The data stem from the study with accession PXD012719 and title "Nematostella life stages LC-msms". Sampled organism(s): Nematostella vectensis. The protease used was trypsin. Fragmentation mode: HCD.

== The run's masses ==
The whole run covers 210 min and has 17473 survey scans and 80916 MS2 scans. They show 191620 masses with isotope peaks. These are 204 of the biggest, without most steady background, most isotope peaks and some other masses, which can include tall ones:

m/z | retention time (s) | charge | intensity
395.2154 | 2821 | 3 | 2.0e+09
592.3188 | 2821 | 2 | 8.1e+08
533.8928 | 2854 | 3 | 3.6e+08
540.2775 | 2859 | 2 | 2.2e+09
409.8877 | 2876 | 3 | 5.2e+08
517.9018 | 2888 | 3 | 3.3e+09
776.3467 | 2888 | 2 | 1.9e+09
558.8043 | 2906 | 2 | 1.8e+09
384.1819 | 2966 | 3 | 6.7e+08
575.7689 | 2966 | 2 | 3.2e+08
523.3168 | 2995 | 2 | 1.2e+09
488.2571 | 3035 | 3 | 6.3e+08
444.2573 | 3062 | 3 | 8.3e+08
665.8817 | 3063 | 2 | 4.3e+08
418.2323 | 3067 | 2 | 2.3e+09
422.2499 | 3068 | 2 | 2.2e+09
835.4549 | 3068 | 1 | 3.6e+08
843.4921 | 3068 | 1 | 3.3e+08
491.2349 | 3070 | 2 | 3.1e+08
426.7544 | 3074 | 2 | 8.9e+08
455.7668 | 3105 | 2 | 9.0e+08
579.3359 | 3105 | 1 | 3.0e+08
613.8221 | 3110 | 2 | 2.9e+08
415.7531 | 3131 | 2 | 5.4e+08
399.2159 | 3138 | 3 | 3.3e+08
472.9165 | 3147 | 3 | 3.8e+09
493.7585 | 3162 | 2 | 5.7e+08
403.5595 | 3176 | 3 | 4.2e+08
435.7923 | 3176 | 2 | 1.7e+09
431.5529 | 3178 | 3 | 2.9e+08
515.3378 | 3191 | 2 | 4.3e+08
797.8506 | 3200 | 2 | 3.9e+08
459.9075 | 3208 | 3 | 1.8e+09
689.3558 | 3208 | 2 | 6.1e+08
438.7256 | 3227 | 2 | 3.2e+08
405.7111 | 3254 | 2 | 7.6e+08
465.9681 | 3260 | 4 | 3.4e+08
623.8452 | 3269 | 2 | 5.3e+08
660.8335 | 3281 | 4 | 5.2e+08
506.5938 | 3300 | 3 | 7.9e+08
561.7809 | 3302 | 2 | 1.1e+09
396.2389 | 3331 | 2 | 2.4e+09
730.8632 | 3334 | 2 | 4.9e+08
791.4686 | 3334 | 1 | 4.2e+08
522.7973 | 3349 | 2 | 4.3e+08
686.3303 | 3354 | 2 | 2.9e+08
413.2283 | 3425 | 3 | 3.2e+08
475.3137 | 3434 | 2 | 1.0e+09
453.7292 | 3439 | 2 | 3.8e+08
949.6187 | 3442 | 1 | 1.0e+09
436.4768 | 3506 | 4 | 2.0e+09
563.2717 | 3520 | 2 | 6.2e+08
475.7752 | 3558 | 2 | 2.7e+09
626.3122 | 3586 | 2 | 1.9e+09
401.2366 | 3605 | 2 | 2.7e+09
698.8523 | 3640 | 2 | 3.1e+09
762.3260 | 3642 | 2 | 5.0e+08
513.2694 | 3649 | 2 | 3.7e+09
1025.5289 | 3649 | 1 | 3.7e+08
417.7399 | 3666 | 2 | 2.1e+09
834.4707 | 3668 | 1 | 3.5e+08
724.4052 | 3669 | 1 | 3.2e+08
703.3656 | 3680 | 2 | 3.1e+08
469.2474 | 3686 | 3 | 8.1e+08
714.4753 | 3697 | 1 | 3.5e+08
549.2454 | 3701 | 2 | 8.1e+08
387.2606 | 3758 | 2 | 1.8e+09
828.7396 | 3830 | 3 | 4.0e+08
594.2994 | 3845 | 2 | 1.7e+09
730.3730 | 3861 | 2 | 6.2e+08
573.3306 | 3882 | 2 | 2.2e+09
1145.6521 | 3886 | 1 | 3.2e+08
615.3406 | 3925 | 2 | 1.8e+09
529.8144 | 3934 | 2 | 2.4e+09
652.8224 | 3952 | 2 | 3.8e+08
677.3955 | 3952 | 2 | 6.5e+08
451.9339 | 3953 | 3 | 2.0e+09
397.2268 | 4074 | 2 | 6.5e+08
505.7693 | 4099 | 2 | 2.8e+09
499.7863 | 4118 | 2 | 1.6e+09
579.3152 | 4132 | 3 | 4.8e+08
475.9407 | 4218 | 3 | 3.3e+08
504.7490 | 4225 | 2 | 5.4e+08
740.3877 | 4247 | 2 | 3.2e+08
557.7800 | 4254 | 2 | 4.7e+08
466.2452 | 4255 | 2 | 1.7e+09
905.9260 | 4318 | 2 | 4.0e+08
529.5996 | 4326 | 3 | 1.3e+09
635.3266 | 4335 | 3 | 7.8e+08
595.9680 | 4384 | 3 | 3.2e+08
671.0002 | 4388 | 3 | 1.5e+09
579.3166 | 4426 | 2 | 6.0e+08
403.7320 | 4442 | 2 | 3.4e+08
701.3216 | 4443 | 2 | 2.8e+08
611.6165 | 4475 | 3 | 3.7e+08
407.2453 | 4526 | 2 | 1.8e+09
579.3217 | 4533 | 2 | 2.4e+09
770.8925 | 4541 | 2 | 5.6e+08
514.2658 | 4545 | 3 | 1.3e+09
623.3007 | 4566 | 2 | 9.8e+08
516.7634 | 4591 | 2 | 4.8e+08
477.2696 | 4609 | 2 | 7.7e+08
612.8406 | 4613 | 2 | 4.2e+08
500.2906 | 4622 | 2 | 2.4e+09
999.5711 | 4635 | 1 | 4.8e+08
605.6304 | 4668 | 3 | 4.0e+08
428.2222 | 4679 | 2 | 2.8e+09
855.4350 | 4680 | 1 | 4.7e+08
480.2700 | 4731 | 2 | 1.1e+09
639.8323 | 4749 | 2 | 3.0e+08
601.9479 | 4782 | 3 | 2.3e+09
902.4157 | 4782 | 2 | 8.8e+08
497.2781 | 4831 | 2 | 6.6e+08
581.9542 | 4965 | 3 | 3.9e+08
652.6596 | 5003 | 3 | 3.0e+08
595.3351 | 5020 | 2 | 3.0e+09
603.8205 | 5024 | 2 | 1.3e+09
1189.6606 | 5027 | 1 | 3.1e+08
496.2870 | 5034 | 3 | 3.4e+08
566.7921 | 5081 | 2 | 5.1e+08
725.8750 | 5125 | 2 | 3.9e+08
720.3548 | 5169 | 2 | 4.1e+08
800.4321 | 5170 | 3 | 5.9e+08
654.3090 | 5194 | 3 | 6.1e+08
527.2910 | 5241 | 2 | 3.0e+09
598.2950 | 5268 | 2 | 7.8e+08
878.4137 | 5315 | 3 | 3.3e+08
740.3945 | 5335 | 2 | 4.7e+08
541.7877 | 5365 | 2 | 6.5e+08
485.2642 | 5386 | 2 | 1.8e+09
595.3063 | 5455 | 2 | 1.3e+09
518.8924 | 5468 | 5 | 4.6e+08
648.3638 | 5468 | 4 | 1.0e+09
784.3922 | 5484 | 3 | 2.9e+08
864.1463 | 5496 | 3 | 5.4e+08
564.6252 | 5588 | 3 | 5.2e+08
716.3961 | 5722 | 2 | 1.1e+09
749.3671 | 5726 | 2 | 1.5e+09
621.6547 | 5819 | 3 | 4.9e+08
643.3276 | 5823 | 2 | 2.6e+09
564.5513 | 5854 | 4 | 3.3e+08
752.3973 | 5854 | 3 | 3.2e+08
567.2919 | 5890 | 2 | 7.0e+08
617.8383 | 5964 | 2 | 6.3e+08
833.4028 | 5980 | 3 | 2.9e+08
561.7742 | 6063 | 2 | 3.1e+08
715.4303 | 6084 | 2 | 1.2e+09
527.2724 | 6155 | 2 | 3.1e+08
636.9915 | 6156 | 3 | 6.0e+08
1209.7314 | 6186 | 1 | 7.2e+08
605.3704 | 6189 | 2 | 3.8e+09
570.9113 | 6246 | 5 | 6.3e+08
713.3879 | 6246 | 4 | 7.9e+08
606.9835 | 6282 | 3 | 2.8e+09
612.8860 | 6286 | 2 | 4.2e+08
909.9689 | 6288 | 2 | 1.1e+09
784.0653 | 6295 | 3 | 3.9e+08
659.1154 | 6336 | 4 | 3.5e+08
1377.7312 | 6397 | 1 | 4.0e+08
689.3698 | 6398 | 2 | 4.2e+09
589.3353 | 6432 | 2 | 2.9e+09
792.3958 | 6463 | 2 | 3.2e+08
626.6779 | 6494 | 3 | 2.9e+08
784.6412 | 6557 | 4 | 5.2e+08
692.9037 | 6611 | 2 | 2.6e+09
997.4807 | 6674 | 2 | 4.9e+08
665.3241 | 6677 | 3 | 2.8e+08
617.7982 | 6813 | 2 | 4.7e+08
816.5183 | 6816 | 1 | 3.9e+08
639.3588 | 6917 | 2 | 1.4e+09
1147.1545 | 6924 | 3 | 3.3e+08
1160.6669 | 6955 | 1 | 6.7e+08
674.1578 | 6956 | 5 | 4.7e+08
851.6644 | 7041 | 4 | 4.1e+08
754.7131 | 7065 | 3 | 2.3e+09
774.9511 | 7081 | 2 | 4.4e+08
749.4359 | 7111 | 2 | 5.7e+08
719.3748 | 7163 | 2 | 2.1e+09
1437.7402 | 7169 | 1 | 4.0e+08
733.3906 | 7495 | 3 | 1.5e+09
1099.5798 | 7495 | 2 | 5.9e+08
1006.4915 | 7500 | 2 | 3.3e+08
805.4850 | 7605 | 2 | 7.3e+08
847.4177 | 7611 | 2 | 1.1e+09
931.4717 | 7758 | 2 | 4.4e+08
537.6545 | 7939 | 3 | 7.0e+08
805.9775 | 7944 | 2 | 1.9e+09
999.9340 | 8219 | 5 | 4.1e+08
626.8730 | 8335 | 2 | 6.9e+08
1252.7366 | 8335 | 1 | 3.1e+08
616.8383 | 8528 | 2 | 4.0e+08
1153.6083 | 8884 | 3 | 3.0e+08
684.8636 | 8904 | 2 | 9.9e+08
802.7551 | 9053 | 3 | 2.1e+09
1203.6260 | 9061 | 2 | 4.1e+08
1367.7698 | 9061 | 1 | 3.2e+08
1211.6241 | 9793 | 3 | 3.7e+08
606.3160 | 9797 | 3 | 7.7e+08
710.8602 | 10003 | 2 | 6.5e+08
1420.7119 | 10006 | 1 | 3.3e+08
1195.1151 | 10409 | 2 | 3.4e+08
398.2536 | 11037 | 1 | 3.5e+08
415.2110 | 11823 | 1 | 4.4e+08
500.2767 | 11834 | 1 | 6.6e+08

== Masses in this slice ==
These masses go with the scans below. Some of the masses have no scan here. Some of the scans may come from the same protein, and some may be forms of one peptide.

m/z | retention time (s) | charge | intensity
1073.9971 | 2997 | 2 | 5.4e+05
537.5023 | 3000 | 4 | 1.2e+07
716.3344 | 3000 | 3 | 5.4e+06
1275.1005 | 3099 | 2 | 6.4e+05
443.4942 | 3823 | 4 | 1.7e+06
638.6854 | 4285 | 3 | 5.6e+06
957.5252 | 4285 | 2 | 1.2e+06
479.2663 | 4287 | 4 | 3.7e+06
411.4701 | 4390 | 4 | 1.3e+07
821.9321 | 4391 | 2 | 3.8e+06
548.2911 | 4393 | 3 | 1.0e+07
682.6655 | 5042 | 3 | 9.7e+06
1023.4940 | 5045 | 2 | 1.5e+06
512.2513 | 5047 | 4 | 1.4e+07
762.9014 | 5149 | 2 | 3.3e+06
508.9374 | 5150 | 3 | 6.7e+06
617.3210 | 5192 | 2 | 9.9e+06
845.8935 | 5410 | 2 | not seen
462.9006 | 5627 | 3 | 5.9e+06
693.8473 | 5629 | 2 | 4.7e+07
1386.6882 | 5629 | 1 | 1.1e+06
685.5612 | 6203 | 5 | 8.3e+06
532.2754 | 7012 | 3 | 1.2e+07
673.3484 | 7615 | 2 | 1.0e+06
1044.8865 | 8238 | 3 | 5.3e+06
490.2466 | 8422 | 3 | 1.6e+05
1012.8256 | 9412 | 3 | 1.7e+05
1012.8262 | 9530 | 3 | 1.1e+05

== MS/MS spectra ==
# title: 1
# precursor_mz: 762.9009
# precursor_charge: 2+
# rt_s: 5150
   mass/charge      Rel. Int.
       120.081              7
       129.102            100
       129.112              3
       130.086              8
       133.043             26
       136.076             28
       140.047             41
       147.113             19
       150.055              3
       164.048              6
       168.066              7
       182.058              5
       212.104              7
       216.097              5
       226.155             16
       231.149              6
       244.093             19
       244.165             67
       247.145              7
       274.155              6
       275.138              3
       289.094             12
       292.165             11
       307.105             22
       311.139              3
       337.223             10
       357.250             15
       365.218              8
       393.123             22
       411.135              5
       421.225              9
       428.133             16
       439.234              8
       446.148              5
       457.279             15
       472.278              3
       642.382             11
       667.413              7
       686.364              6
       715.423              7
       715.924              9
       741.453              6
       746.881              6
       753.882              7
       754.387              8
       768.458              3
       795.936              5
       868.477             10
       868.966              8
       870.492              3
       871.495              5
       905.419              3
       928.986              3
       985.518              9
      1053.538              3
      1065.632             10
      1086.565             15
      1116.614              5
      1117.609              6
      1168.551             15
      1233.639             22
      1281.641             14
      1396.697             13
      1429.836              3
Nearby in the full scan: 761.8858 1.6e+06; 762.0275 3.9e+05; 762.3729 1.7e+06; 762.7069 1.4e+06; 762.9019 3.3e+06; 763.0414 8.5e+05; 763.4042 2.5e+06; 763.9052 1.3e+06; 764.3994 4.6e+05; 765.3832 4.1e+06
Peptide call: KYFTDEVGIDLPK - firm, 99%
Peak annotations: [(120.081, "immonium F"), (129.102, "y1-H2O"), (130.086, "y1-NH3"), (136.076, "immonium Y"), (147.113, "y1"), (226.155, "y2-H2O"), (244.165, "y2"), (274.155, "b2-H2O"), (275.138, "b2-NH3"), (292.165, "b2"), (311.139, "int YF"), (357.250, "y3"), (421.225, "b3-H2O"), (439.234, "b3"), (472.278, "y4"), (642.382, "y6"), (741.453, "y7"), (754.387, "precursor-NH3 2+"), (870.492, "y8"), (985.518, "y9"), (1086.565, "y10"), (1168.551, "b10"), (1233.639, "y11"), (1281.641, "b11"), (1396.697, "y12")]

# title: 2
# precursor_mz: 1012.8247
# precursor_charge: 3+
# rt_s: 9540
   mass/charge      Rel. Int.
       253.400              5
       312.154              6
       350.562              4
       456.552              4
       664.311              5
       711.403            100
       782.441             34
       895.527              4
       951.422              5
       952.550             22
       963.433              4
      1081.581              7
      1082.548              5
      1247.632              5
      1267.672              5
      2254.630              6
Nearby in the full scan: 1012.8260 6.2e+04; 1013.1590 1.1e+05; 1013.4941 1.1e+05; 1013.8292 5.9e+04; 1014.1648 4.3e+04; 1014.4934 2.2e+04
Peptide call: DTIFTNVAVTSDGDFWWEGLAPPAEGIK - tentative, 60%
Peak annotations: [(312.154, "b3-H2O"), (711.403, "y7"), (782.441, "y8"), (895.527, "y9"), (952.550, "y10"), (1081.581, "y11"), (1267.672, "y12")]

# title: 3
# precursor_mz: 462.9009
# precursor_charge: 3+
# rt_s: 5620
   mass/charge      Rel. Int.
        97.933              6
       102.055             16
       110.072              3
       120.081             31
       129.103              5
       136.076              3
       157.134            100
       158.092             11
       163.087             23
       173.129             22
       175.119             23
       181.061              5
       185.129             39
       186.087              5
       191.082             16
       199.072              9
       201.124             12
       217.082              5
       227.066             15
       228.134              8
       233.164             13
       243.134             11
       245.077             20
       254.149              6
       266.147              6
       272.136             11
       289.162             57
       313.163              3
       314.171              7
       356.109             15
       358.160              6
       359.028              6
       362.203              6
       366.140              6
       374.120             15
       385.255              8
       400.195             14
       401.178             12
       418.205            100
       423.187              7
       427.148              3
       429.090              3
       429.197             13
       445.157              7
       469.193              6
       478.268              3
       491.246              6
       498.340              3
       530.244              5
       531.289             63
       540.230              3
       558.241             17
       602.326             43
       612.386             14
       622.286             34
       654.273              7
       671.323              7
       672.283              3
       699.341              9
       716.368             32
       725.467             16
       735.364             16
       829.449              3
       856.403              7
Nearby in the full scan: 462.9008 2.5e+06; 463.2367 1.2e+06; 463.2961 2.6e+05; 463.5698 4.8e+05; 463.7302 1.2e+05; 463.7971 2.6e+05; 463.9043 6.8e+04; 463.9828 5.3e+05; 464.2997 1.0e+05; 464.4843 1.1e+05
Peptide call: AIEDELNALENR - firm, 99%
Peak annotations: [(102.055, "immonium E"), (157.134, "a2"), (158.092, "y1-NH3"), (175.119, "y1"), (185.129, "b2"), (186.087, "int NA"), (217.082, "int ED-CO"), (227.066, "int ED-H2O"), (228.134, "int LN"), (243.134, "int IE"), (245.077, "int ED"), (266.147, "y4 2+"), (272.136, "y2-NH3"), (289.162, "y2"), (314.171, "b3"), (356.109, "int EDE-H2O"), (358.160, "int IED"), (374.120, "int EDE"), (400.195, "y3-H2O"), (401.178, "y3-NH3"), (418.205, "y3"), (429.197, "b4"), (530.244, "a5"), (531.289, "y4"), (540.230, "b5-H2O"), (558.241, "b5"), (602.326, "y5"), (671.323, "b6"), (699.341, "y6-NH3"), (716.368, "y6"), (829.449, "y7"), (856.403, "b8")]

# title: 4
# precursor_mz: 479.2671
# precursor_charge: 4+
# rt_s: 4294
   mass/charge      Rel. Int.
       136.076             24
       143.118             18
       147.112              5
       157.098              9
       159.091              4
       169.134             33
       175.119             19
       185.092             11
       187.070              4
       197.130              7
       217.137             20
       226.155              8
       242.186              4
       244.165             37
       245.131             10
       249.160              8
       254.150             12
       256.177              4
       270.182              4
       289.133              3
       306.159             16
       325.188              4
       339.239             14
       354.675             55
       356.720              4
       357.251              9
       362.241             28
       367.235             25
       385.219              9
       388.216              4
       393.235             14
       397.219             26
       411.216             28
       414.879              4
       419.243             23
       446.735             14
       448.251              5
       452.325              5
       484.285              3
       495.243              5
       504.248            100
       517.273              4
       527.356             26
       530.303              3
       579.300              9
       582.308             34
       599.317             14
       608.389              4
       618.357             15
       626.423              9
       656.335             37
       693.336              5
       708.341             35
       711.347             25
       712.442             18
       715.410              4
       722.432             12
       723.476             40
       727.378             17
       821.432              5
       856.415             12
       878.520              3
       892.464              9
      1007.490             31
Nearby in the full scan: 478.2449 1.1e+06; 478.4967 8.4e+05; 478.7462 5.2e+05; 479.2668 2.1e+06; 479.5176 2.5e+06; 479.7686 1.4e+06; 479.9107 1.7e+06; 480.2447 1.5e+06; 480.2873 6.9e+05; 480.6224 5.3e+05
Peptide call: RVHGEEIADPSPVGLLPK - firm, 99%
Peak annotations: [(147.112, "y1"), (157.098, "int VG"), (169.134, "int PV-CO"), (185.092, "int PS"), (187.070, "int GE"), (197.130, "int PV"), (226.155, "y2-H2O"), (244.165, "y2"), (254.150, "int PVG"), (256.177, "b2"), (270.182, "int VGL"), (339.239, "y3-H2O"), (354.675, "b6 2+"), (357.251, "y3"), (362.241, "y7 2+"), (367.235, "int PVGL"), (393.235, "b3"), (411.216, "b7 2+"), (446.735, "b8 2+"), (452.325, "y4-H2O"), (495.243, "b9-H2O 2+"), (504.248, "b9 2+"), (527.356, "y5"), (579.300, "b5"), (626.423, "y6"), (708.341, "b6"), (723.476, "y7"), (821.432, "b7"), (892.464, "b8"), (1007.490, "b9")]
Apparently also in the isolation window: RVEVDGAEYLMR (3+), giving y1 175.119, y2 306.159, b3 385.219, y3 419.243, b4 484.285, y4 582.308, b5 599.317, b6 656.335, y5 711.347, b7 727.378, b8 856.415

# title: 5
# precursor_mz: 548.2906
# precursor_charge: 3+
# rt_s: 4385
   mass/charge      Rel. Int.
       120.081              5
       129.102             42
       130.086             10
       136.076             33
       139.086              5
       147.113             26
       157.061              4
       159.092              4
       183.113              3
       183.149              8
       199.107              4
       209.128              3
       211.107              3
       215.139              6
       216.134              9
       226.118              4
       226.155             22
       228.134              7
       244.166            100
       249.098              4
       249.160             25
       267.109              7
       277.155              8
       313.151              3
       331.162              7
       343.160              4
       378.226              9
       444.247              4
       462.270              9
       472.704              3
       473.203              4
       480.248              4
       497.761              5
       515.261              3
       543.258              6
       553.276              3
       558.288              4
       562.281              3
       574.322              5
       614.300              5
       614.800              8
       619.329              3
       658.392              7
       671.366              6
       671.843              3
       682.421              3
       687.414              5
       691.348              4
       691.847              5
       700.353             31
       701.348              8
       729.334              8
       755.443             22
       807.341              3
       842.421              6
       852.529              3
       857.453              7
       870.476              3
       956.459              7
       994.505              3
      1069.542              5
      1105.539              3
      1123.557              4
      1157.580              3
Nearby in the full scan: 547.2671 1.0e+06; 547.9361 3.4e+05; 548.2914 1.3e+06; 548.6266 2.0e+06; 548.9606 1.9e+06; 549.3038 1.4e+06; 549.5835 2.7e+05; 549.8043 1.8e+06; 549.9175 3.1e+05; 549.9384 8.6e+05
Peptide call: YLEHWLNLSKDPK - firm, 99%
Peak annotations: [(129.102, "y1-H2O"), (130.086, "y1-NH3"), (136.076, "immonium Y"), (147.113, "y1"), (159.092, "immonium W"), (216.134, "int SK"), (226.155, "y2-H2O"), (228.134, "int LN"), (244.166, "y2"), (249.098, "int EH-H2O"), (249.160, "a2"), (267.109, "int EH"), (277.155, "b2"), (313.151, "int SKD-H2O"), (331.162, "int SKD"), (444.247, "int LSKD"), (515.261, "a4"), (543.258, "b4"), (574.322, "y5"), (619.329, "y10 2+"), (687.414, "y6"), (691.348, "b11-H2O 2+"), (691.847, "b11-NH3 2+"), (700.353, "b11 2+"), (729.334, "b5"), (842.421, "b6"), (956.459, "b7"), (1069.542, "b8")]

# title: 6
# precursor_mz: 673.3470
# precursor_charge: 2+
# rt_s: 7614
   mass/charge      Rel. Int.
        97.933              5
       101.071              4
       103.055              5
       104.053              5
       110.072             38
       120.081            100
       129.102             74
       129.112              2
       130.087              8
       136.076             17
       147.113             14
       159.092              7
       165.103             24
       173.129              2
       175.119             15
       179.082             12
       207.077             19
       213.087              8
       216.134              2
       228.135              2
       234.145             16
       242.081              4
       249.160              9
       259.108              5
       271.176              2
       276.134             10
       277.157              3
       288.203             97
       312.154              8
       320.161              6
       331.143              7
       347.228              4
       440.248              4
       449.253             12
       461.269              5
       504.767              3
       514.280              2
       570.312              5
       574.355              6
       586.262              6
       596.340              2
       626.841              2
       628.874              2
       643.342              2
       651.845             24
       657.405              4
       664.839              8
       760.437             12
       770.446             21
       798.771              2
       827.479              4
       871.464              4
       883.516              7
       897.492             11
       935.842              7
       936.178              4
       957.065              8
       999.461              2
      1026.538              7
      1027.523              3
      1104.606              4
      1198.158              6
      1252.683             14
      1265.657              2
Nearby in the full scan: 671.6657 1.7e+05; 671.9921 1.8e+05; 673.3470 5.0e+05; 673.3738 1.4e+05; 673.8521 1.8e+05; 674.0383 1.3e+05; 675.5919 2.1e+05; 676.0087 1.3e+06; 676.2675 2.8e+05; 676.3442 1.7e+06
Peptide call: [Carbamyl]-YLEHWLNLSK - good, 90%
Peak annotations: [(110.072, "immonium H"), (129.102, "y1-H2O"), (130.087, "y1-NH3"), (136.076, "immonium Y"), (147.113, "y1"), (159.092, "immonium W"), (179.082, "a1"), (207.077, "b1"), (216.134, "y2-H2O"), (234.145, "y2"), (320.161, "b2"), (347.228, "y3"), (440.248, "y7-H2O 2+"), (449.253, "y7 2+"), (461.269, "y4"), (504.767, "y8-H2O 2+"), (570.312, "y9 2+"), (574.355, "y5"), (586.262, "b4"), (664.839, "precursor-NH3 2+"), (760.437, "y6"), (897.492, "y7"), (999.461, "b7"), (1026.538, "y8")]

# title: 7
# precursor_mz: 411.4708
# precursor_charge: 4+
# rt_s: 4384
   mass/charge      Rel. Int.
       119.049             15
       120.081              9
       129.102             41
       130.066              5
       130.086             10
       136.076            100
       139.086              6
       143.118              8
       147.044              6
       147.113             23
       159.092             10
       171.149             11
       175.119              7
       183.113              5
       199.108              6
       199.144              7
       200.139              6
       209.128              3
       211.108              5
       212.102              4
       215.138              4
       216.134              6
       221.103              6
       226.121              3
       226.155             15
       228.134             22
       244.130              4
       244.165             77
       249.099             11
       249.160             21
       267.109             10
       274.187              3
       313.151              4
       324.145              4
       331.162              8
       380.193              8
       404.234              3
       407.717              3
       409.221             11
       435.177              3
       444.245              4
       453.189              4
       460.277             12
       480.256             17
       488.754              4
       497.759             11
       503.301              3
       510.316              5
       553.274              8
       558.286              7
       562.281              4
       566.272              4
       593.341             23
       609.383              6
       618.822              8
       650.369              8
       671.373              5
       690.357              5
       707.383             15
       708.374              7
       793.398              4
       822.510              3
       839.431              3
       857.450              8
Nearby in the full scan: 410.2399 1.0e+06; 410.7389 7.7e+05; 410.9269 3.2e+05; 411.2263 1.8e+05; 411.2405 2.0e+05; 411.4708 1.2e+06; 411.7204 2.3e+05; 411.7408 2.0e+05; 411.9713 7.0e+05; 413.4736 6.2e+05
Peptide call: YLEHWLNLSKDPK - tentative, 60%
Peak annotations: [(129.102, "y1-H2O"), (130.086, "y1-NH3"), (136.076, "immonium Y"), (147.113, "y1"), (159.092, "immonium W"), (226.155, "y2-H2O"), (244.165, "y2"), (249.160, "a2"), (313.151, "int SKD-H2O"), (331.162, "int SKD"), (380.193, "int LEH"), (435.177, "int EHW-H2O"), (444.245, "int LSKD"), (453.189, "int EHW"), (566.272, "int LEHW")]

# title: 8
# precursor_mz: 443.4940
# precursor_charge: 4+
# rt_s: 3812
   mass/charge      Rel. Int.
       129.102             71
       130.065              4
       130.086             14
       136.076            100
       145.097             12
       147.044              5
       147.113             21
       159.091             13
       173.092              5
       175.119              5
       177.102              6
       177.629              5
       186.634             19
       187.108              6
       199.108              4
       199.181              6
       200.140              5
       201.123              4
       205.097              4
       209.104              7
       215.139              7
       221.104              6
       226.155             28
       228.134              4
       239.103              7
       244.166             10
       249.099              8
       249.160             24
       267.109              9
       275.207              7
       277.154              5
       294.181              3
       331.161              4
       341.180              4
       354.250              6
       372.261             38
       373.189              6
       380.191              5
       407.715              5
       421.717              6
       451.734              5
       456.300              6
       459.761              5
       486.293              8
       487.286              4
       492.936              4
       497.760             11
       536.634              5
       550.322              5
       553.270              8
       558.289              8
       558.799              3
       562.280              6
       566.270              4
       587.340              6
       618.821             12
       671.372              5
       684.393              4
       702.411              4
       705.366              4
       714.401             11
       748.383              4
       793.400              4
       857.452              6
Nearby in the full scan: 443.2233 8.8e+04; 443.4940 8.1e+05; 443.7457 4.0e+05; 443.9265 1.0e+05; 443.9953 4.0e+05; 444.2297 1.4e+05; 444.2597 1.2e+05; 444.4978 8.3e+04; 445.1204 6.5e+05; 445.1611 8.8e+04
Compared with scan 5, this peptide measures about 128.10 Da heavier. The peaks in common include scan 5's b2 and y1. Moved by the same mass: that scan's y2 to 372.261 (y3 here), y5 to 702.411 (y6 here).
Peptide call: YLEHWLNLSKDPKK - firm, 99%
Peak annotations: [(129.102, "y1-H2O"), (130.086, "y1-NH3"), (136.076, "immonium Y"), (147.113, "y1"), (159.091, "immonium W"), (186.634, "y3 2+"), (200.140, "int LN-CO"), (201.123, "int LS"), (226.155, "int PK"), (228.134, "int LN"), (249.099, "int EH-H2O"), (249.160, "a2"), (267.109, "int EH"), (275.207, "y2"), (277.154, "b2"), (331.161, "int SKD"), (341.180, "int KDP"), (354.250, "y3-H2O"), (372.261, "y3"), (380.191, "int LEH"), (421.717, "b6 2+"), (487.286, "y4"), (536.634, "y13 3+"), (566.270, "int LEHW"), (702.411, "y6")]

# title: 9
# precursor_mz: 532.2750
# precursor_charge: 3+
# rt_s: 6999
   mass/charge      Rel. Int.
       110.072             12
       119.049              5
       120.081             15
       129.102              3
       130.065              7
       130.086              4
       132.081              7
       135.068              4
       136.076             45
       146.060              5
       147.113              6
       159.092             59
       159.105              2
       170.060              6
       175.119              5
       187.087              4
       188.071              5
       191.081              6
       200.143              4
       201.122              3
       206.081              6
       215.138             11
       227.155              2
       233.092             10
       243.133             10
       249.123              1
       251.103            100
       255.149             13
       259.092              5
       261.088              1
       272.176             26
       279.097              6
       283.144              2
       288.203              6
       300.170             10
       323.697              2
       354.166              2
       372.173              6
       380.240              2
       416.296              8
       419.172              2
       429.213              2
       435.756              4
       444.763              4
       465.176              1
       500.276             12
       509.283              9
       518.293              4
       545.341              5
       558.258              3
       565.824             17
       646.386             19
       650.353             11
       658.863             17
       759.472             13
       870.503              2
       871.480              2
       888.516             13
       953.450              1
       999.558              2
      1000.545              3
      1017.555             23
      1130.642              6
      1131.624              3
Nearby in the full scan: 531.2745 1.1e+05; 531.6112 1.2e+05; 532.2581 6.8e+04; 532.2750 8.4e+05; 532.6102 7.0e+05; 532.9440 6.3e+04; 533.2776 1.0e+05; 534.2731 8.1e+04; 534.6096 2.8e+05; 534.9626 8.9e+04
Peptide call: DYWLEELTELRK - firm, 99%
Peak annotations: [(129.102, "y1-H2O"), (130.086, "y1-NH3"), (136.076, "immonium Y"), (147.113, "y1"), (159.092, "immonium W"), (215.138, "int LT"), (243.133, "int LE"), (251.103, "a2"), (259.092, "int EE"), (261.088, "b2-H2O"), (272.176, "int WL-CO"), (279.097, "b2"), (300.170, "int WL"), (323.697, "y5 2+"), (380.240, "y6 2+"), (416.296, "y3"), (429.213, "int WLE"), (435.756, "y7-H2O 2+"), (444.763, "y7 2+"), (465.176, "b3"), (500.276, "y8-H2O 2+"), (509.283, "y8 2+"), (545.341, "y4"), (558.258, "int WLEE"), (565.824, "y9 2+"), (646.386, "y5"), (650.353, "y10-NH3 2+"), (658.863, "y10 2+"), (759.472, "y6"), (870.503, "y7-H2O"), (871.480, "y7-NH3"), (888.516, "y7"), (1017.555, "y8"), (1130.642, "y9")]

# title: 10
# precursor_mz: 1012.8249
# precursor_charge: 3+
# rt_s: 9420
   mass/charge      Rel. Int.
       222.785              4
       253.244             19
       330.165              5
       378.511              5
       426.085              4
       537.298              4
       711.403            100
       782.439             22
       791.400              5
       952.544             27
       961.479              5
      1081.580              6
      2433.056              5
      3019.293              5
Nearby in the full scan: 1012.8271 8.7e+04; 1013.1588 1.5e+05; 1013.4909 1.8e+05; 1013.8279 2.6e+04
Peptide call: DTIFTNVAVTSDGDFWWEGLAPPAEGIK - tentative, 60%
Peak annotations: [(330.165, "b3"), (711.403, "y7"), (782.439, "y8"), (952.544, "y10"), (1081.580, "y11")]

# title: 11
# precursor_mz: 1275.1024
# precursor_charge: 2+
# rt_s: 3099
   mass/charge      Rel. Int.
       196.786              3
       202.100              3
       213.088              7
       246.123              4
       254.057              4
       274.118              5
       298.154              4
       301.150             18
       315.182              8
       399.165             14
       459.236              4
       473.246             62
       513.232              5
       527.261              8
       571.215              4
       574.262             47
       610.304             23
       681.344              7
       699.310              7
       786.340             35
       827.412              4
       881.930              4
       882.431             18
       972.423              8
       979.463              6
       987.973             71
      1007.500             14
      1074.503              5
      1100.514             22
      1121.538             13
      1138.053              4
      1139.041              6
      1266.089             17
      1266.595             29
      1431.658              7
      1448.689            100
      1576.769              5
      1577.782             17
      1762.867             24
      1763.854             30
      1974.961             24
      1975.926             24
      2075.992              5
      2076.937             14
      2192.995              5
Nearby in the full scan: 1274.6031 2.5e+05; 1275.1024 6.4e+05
Peptide call: SWKGDPDWKPTENGPTAAHPNSR selected as M+1 - firm, 99%
Peak annotations: [(213.088, "int DP"), (246.123, "a2"), (274.118, "b2"), (301.150, "int KGD"), (315.182, "int WK"), (399.165, "int PDW"), (459.236, "b4"), (473.246, "y4"), (527.261, "int PDWK"), (574.262, "b5"), (610.304, "y5"), (681.344, "y6"), (786.340, "b7"), (881.930, "y16 2+"), (882.431, "y16 2+ 13C"), (972.423, "b8"), (979.463, "y18-NH3 2+"), (987.973, "y18 2+"), (1007.500, "y10"), (1100.514, "b9"), (1121.538, "y11"), (1138.053, "y21 2+"), (1266.089, "precursor-NH3 2+"), (1266.595, "precursor-NH3 2+ 13C"), (1431.658, "y14-NH3"), (1448.689, "y14"), (1576.769, "y15"), (1577.782, "y15 13C"), (1762.867, "y16"), (1974.961, "y18")]

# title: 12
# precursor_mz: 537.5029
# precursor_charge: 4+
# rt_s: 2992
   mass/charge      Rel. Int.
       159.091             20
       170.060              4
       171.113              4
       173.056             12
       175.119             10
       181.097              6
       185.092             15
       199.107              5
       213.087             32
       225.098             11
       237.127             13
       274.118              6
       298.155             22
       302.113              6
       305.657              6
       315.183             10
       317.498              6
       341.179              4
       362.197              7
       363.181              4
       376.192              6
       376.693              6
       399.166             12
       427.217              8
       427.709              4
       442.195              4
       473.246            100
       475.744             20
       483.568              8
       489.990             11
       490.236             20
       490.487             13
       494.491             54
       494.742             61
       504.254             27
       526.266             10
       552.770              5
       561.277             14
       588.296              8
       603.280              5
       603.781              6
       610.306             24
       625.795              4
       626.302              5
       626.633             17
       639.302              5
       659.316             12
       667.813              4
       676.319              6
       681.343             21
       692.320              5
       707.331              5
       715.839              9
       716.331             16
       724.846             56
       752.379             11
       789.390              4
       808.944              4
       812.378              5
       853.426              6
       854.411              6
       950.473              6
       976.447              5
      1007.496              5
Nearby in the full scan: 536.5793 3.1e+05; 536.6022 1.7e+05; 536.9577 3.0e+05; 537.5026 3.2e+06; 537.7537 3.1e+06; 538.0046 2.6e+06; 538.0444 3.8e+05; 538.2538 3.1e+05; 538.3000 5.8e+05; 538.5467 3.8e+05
Peptide call: GDPDWKPTENGPTAAHPNSR - firm, 99%
Peak annotations: [(159.091, "immonium W"), (171.113, "int PT-CO"), (173.056, "b2"), (175.119, "y1"), (181.097, "int PT-H2O"), (185.092, "int DP-CO"), (199.107, "int PT"), (213.087, "int DP"), (237.127, "y4 2+"), (274.118, "int DW-CO"), (302.113, "int DW"), (305.657, "y5 2+"), (315.183, "int WK"), (317.498, "y9 3+"), (341.179, "y6 2+"), (376.192, "y3"), (376.693, "y7 2+"), (399.166, "int PDW"), (427.217, "y8 2+"), (442.195, "int PTEN"), (473.246, "y4"), (475.744, "y9 2+"), (483.568, "y14 3+"), (494.491, "y18 4+"), (494.742, "y18 4+ 13C"), (504.254, "y10 2+"), (526.266, "y15 3+"), (561.277, "y11 2+"), (588.296, "y16 3+"), (610.306, "y5"), (625.795, "y12 2+"), (626.302, "y12 2+ 13C"), (626.633, "y17 3+"), (667.813, "y13-NH3 2+"), (676.319, "y13 2+"), (681.343, "y6"), (715.839, "y14-H2O 2+"), (716.331, "y14-NH3 2+"), (724.846, "y14 2+"), (752.379, "y7"), (853.426, "y8"), (950.473, "y9"), (1007.496, "y10")]

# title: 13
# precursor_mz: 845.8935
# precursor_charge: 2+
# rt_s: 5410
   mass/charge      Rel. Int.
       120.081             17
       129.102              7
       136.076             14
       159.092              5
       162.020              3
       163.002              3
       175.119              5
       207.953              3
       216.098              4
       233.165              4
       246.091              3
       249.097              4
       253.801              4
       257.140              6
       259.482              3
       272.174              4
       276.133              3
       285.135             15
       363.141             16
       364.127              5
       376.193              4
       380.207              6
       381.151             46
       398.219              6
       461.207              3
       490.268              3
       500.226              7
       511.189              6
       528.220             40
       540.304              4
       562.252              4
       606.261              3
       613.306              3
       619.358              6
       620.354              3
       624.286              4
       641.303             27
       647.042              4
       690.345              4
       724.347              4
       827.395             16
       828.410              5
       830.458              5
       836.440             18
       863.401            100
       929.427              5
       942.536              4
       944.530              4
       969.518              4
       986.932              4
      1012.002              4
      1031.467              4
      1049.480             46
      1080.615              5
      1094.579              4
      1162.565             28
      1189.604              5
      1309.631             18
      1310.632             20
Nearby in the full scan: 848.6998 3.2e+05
Peptide call: NEHFLWPGFGENSR selected as M+1 - firm, 99%
Peak annotations: [(120.081, "immonium F"), (159.092, "immonium W"), (175.119, "y1"), (216.098, "a2"), (257.140, "int HF-CO"), (285.135, "int HF"), (363.141, "b3-H2O"), (364.127, "b3-NH3"), (376.193, "y3"), (381.151, "b3"), (398.219, "int HFL"), (500.226, "a4"), (511.189, "b4-NH3"), (528.220, "b4"), (562.252, "y5"), (613.306, "a5"), (641.303, "b5"), (863.401, "y8"), (1031.467, "y9-H2O"), (1049.480, "y9"), (1162.565, "y10"), (1309.631, "y11"), (1310.632, "y11 13C")]

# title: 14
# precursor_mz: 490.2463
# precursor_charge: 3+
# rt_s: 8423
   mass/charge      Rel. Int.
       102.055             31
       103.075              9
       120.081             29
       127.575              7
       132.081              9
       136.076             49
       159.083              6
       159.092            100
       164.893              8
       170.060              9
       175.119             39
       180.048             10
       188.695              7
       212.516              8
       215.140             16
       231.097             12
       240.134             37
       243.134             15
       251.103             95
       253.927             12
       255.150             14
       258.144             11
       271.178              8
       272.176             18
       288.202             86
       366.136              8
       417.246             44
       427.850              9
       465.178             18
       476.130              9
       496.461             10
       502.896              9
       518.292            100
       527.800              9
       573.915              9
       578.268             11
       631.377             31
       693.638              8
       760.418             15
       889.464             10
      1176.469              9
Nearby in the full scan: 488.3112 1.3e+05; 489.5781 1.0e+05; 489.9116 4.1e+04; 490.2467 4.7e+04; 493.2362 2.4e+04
Peptide call: DYWLEELTELR selected as M+2 - firm, 99%
Peak annotations: [(102.055, "immonium E"), (136.076, "immonium Y"), (159.092, "immonium W"), (175.119, "y1"), (215.140, "int LT"), (231.097, "int TE"), (243.134, "int LE"), (251.103, "a2"), (271.178, "y2-NH3"), (288.202, "y2"), (417.246, "y3"), (465.178, "b3"), (518.292, "y4"), (578.268, "b4"), (631.377, "y5"), (760.418, "y6"), (889.464, "y7")]

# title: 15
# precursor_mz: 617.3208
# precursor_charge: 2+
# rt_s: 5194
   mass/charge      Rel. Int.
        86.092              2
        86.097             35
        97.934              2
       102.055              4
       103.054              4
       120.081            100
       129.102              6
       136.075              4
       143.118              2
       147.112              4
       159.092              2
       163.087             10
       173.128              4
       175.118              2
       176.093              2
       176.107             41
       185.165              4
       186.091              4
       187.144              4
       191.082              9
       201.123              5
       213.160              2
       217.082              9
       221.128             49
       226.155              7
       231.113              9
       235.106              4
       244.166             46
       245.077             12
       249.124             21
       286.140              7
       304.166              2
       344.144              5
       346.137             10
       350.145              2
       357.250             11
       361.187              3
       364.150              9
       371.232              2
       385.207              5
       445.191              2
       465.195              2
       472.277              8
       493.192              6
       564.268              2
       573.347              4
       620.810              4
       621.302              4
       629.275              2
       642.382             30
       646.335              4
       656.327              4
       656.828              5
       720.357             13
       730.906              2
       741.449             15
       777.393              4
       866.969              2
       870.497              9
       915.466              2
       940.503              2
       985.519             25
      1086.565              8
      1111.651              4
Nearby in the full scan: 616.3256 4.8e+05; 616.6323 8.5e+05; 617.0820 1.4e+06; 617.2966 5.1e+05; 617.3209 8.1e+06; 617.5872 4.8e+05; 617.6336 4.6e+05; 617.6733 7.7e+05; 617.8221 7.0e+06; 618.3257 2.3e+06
Compared with scan 1, this peptide measures about 291.16 Da lighter. Shared peaks include scan 1's y2, y3, y4, y6, y7, y8, y9 and y10.
Peptide call: FTDEVGIDLPK - firm, 99%
Peak annotations: [(86.097, "immonium L/I"), (102.055, "immonium E"), (120.081, "immonium F"), (129.102, "y1-H2O"), (147.112, "y1"), (217.082, "int TD"), (221.128, "a2"), (226.155, "y2-H2O"), (231.113, "b2-H2O"), (244.166, "y2"), (245.077, "int DE"), (249.124, "b2"), (286.140, "int EVG"), (344.144, "int DEV"), (346.137, "b3-H2O"), (357.250, "y3"), (364.150, "b3"), (371.232, "y7 2+"), (385.207, "int VGID"), (445.191, "int TDEV"), (465.195, "a4"), (472.277, "y4"), (493.192, "b4"), (642.382, "y6"), (741.449, "y7"), (870.497, "y8"), (985.519, "y9"), (1086.565, "y10")]

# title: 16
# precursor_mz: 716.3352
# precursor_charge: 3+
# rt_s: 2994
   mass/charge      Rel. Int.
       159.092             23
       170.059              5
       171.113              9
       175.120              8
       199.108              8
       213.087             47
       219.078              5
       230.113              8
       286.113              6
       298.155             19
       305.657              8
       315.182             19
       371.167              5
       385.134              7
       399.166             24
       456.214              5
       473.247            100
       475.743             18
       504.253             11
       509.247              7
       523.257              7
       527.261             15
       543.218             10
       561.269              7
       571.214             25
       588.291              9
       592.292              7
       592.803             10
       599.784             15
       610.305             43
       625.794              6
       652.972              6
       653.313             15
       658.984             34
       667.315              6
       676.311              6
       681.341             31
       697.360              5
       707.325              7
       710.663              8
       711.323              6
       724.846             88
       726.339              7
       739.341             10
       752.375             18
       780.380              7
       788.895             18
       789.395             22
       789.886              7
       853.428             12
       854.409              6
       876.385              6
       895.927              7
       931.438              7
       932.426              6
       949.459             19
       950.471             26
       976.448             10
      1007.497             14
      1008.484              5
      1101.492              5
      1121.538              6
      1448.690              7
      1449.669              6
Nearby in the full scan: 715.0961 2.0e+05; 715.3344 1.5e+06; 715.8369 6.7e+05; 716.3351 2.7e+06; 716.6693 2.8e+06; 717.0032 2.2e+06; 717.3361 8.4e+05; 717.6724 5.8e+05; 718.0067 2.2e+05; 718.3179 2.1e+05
Same neutral mass as scan 12, at another charge and at about the same time. Shared peaks include scan 12's y9, y9 2+, y10, y10 2+, y11 2+, y12 2+, y13 2+ and y14 2+.
Peptide call: GDPDWKPTENGPTAAHPNSR - firm, 99%
Peak annotations: [(159.092, "immonium W"), (171.113, "int PT-CO"), (175.120, "y1"), (199.108, "int PT"), (213.087, "int DP"), (305.657, "y5 2+"), (315.182, "int WK"), (385.134, "b4"), (399.166, "int PDW"), (456.214, "y4-NH3"), (473.247, "y4"), (475.743, "y9 2+"), (504.253, "y10 2+"), (527.261, "int PDWK"), (543.218, "a5"), (561.269, "y11 2+"), (571.214, "b5"), (592.292, "y5-H2O"), (610.305, "y5"), (625.794, "y12 2+"), (658.984, "y18 3+"), (667.315, "y13-H2O 2+"), (676.311, "y13 2+"), (681.341, "y6"), (710.663, "precursor-NH3 3+"), (724.846, "y14 2+"), (752.375, "y7"), (780.380, "y15-NH3 2+"), (788.895, "y15 2+"), (789.395, "y15 2+ 13C"), (853.428, "y8"), (950.471, "y9"), (1007.497, "y10"), (1121.538, "y11"), (1448.690, "y14")]

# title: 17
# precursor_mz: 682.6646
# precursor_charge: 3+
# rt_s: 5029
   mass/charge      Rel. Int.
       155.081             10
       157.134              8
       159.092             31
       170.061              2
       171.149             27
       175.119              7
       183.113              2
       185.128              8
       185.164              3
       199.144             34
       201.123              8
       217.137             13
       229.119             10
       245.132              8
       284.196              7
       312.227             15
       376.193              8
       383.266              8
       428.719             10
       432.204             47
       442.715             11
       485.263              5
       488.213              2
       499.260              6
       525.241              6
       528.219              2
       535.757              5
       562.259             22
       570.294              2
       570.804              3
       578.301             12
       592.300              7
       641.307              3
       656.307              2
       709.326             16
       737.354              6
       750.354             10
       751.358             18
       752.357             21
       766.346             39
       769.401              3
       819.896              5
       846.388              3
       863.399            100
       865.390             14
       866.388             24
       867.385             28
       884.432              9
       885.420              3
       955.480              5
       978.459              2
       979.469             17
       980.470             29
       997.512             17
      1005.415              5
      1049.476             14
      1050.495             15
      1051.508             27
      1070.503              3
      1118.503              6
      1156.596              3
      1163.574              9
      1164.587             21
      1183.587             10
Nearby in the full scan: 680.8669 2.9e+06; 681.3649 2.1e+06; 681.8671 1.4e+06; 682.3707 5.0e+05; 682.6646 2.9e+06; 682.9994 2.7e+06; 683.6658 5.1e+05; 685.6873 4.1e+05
Peptide call: LDKNEHFLWPGFGENSR - firm, 99%
Peak annotations: [(155.081, "int PG"), (159.092, "immonium W"), (175.119, "y1"), (201.123, "a2"), (229.119, "b2"), (376.193, "y3"), (432.204, "y8 2+"), (442.715, "b7 2+"), (488.213, "y4-NH3"), (499.260, "b8 2+"), (525.241, "y9 2+"), (528.219, "int NEHF"), (562.259, "y5"), (592.300, "b9 2+"), (709.326, "y6"), (737.354, "b6"), (766.346, "y7"), (863.399, "y8"), (884.432, "b7"), (980.470, "b8-NH3"), (997.512, "b8"), (1049.476, "y9"), (1183.587, "b9")]

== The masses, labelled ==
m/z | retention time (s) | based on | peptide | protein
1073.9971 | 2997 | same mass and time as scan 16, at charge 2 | GDPDWKPTENGPTAAHPNSR | phosphoenolpyruvate carboxykinase (GTP) (A7S416)
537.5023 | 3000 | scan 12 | GDPDWKPTENGPTAAHPNSR | phosphoenolpyruvate carboxykinase (GTP) (A7S416)
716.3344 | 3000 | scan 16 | GDPDWKPTENGPTAAHPNSR | phosphoenolpyruvate carboxykinase (GTP) (A7S416)
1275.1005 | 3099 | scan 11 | SWKGDPDWKPTENGPTAAHPNSR selected as M+1 | phosphoenolpyruvate carboxykinase (GTP) (A7S416)
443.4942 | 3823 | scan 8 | YLEHWLNLSKDPKK | phosphoenolpyruvate carboxykinase (GTP) (A7S416)
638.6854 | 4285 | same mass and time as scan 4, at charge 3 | RVHGEEIADPSPVGLLPK | phosphoenolpyruvate carboxykinase (GTP) (A7S416)
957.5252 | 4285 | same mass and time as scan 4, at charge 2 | RVHGEEIADPSPVGLLPK | phosphoenolpyruvate carboxykinase (GTP) (A7S416)
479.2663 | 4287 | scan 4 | RVHGEEIADPSPVGLLPK | phosphoenolpyruvate carboxykinase (GTP) (A7S416)
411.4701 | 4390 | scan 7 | YLEHWLNLSKDPK (uncertain) | phosphoenolpyruvate carboxykinase (GTP) (A7S416), if the peptide is right
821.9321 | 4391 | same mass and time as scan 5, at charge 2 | YLEHWLNLSKDPK | phosphoenolpyruvate carboxykinase (GTP) (A7S416)
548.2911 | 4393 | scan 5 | YLEHWLNLSKDPK | phosphoenolpyruvate carboxykinase (GTP) (A7S416)
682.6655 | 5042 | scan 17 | LDKNEHFLWPGFGENSR | phosphoenolpyruvate carboxykinase (GTP) (A7S416)
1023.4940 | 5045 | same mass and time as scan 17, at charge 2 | LDKNEHFLWPGFGENSR | phosphoenolpyruvate carboxykinase (GTP) (A7S416)
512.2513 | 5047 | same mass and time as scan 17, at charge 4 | LDKNEHFLWPGFGENSR | phosphoenolpyruvate carboxykinase (GTP) (A7S416)
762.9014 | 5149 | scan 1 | KYFTDEVGIDLPK | phosphoenolpyruvate carboxykinase (GTP) (A7S416)
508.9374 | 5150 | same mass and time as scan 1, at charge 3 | KYFTDEVGIDLPK | phosphoenolpyruvate carboxykinase (GTP) (A7S416)
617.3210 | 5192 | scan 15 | FTDEVGIDLPK | phosphoenolpyruvate carboxykinase (GTP) (A7S416)
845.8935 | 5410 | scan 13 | NEHFLWPGFGENSR selected as M+1 | phosphoenolpyruvate carboxykinase (GTP) (A7S416)
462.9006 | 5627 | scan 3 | AIEDELNALENR | phosphoenolpyruvate carboxykinase (GTP) (A7S416)
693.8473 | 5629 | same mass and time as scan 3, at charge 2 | AIEDELNALENR | phosphoenolpyruvate carboxykinase (GTP) (A7S416)
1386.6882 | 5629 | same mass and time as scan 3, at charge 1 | AIEDELNALENR | phosphoenolpyruvate carboxykinase (GTP) (A7S416)
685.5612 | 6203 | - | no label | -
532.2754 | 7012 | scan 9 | DYWLEELTELRK | phosphoenolpyruvate carboxykinase (GTP) (A7S416)
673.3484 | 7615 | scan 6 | [Carbamyl]-YLEHWLNLSK | phosphoenolpyruvate carboxykinase (GTP) (A7S416)
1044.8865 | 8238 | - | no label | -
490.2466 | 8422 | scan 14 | DYWLEELTELR selected as M+2 | phosphoenolpyruvate carboxykinase (GTP) (A7S416)
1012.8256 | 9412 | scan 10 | DTIFTNVAVTSDGDFWWEGLAPPAEGIK (uncertain) | phosphoenolpyruvate carboxykinase (GTP) (A7S416), if the peptide is right
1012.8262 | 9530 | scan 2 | DTIFTNVAVTSDGDFWWEGLAPPAEGIK (uncertain) | phosphoenolpyruvate carboxykinase (GTP) (A7S416), if the peptide is right

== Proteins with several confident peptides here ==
- Scans 1, 3, 4, 5, 6, 8, 9, 11, 12, 13, 14, 15, 16 and 17: 13 peptides of phosphoenolpyruvate carboxykinase (GTP) (NEMVEDRAFT_v1g166166, A7S416). These scans cover residues 375-397, 485-498, 511-527, 535-552 and 579-614 of its 619 residues. Scans 2, 7 and 10 may belong here too.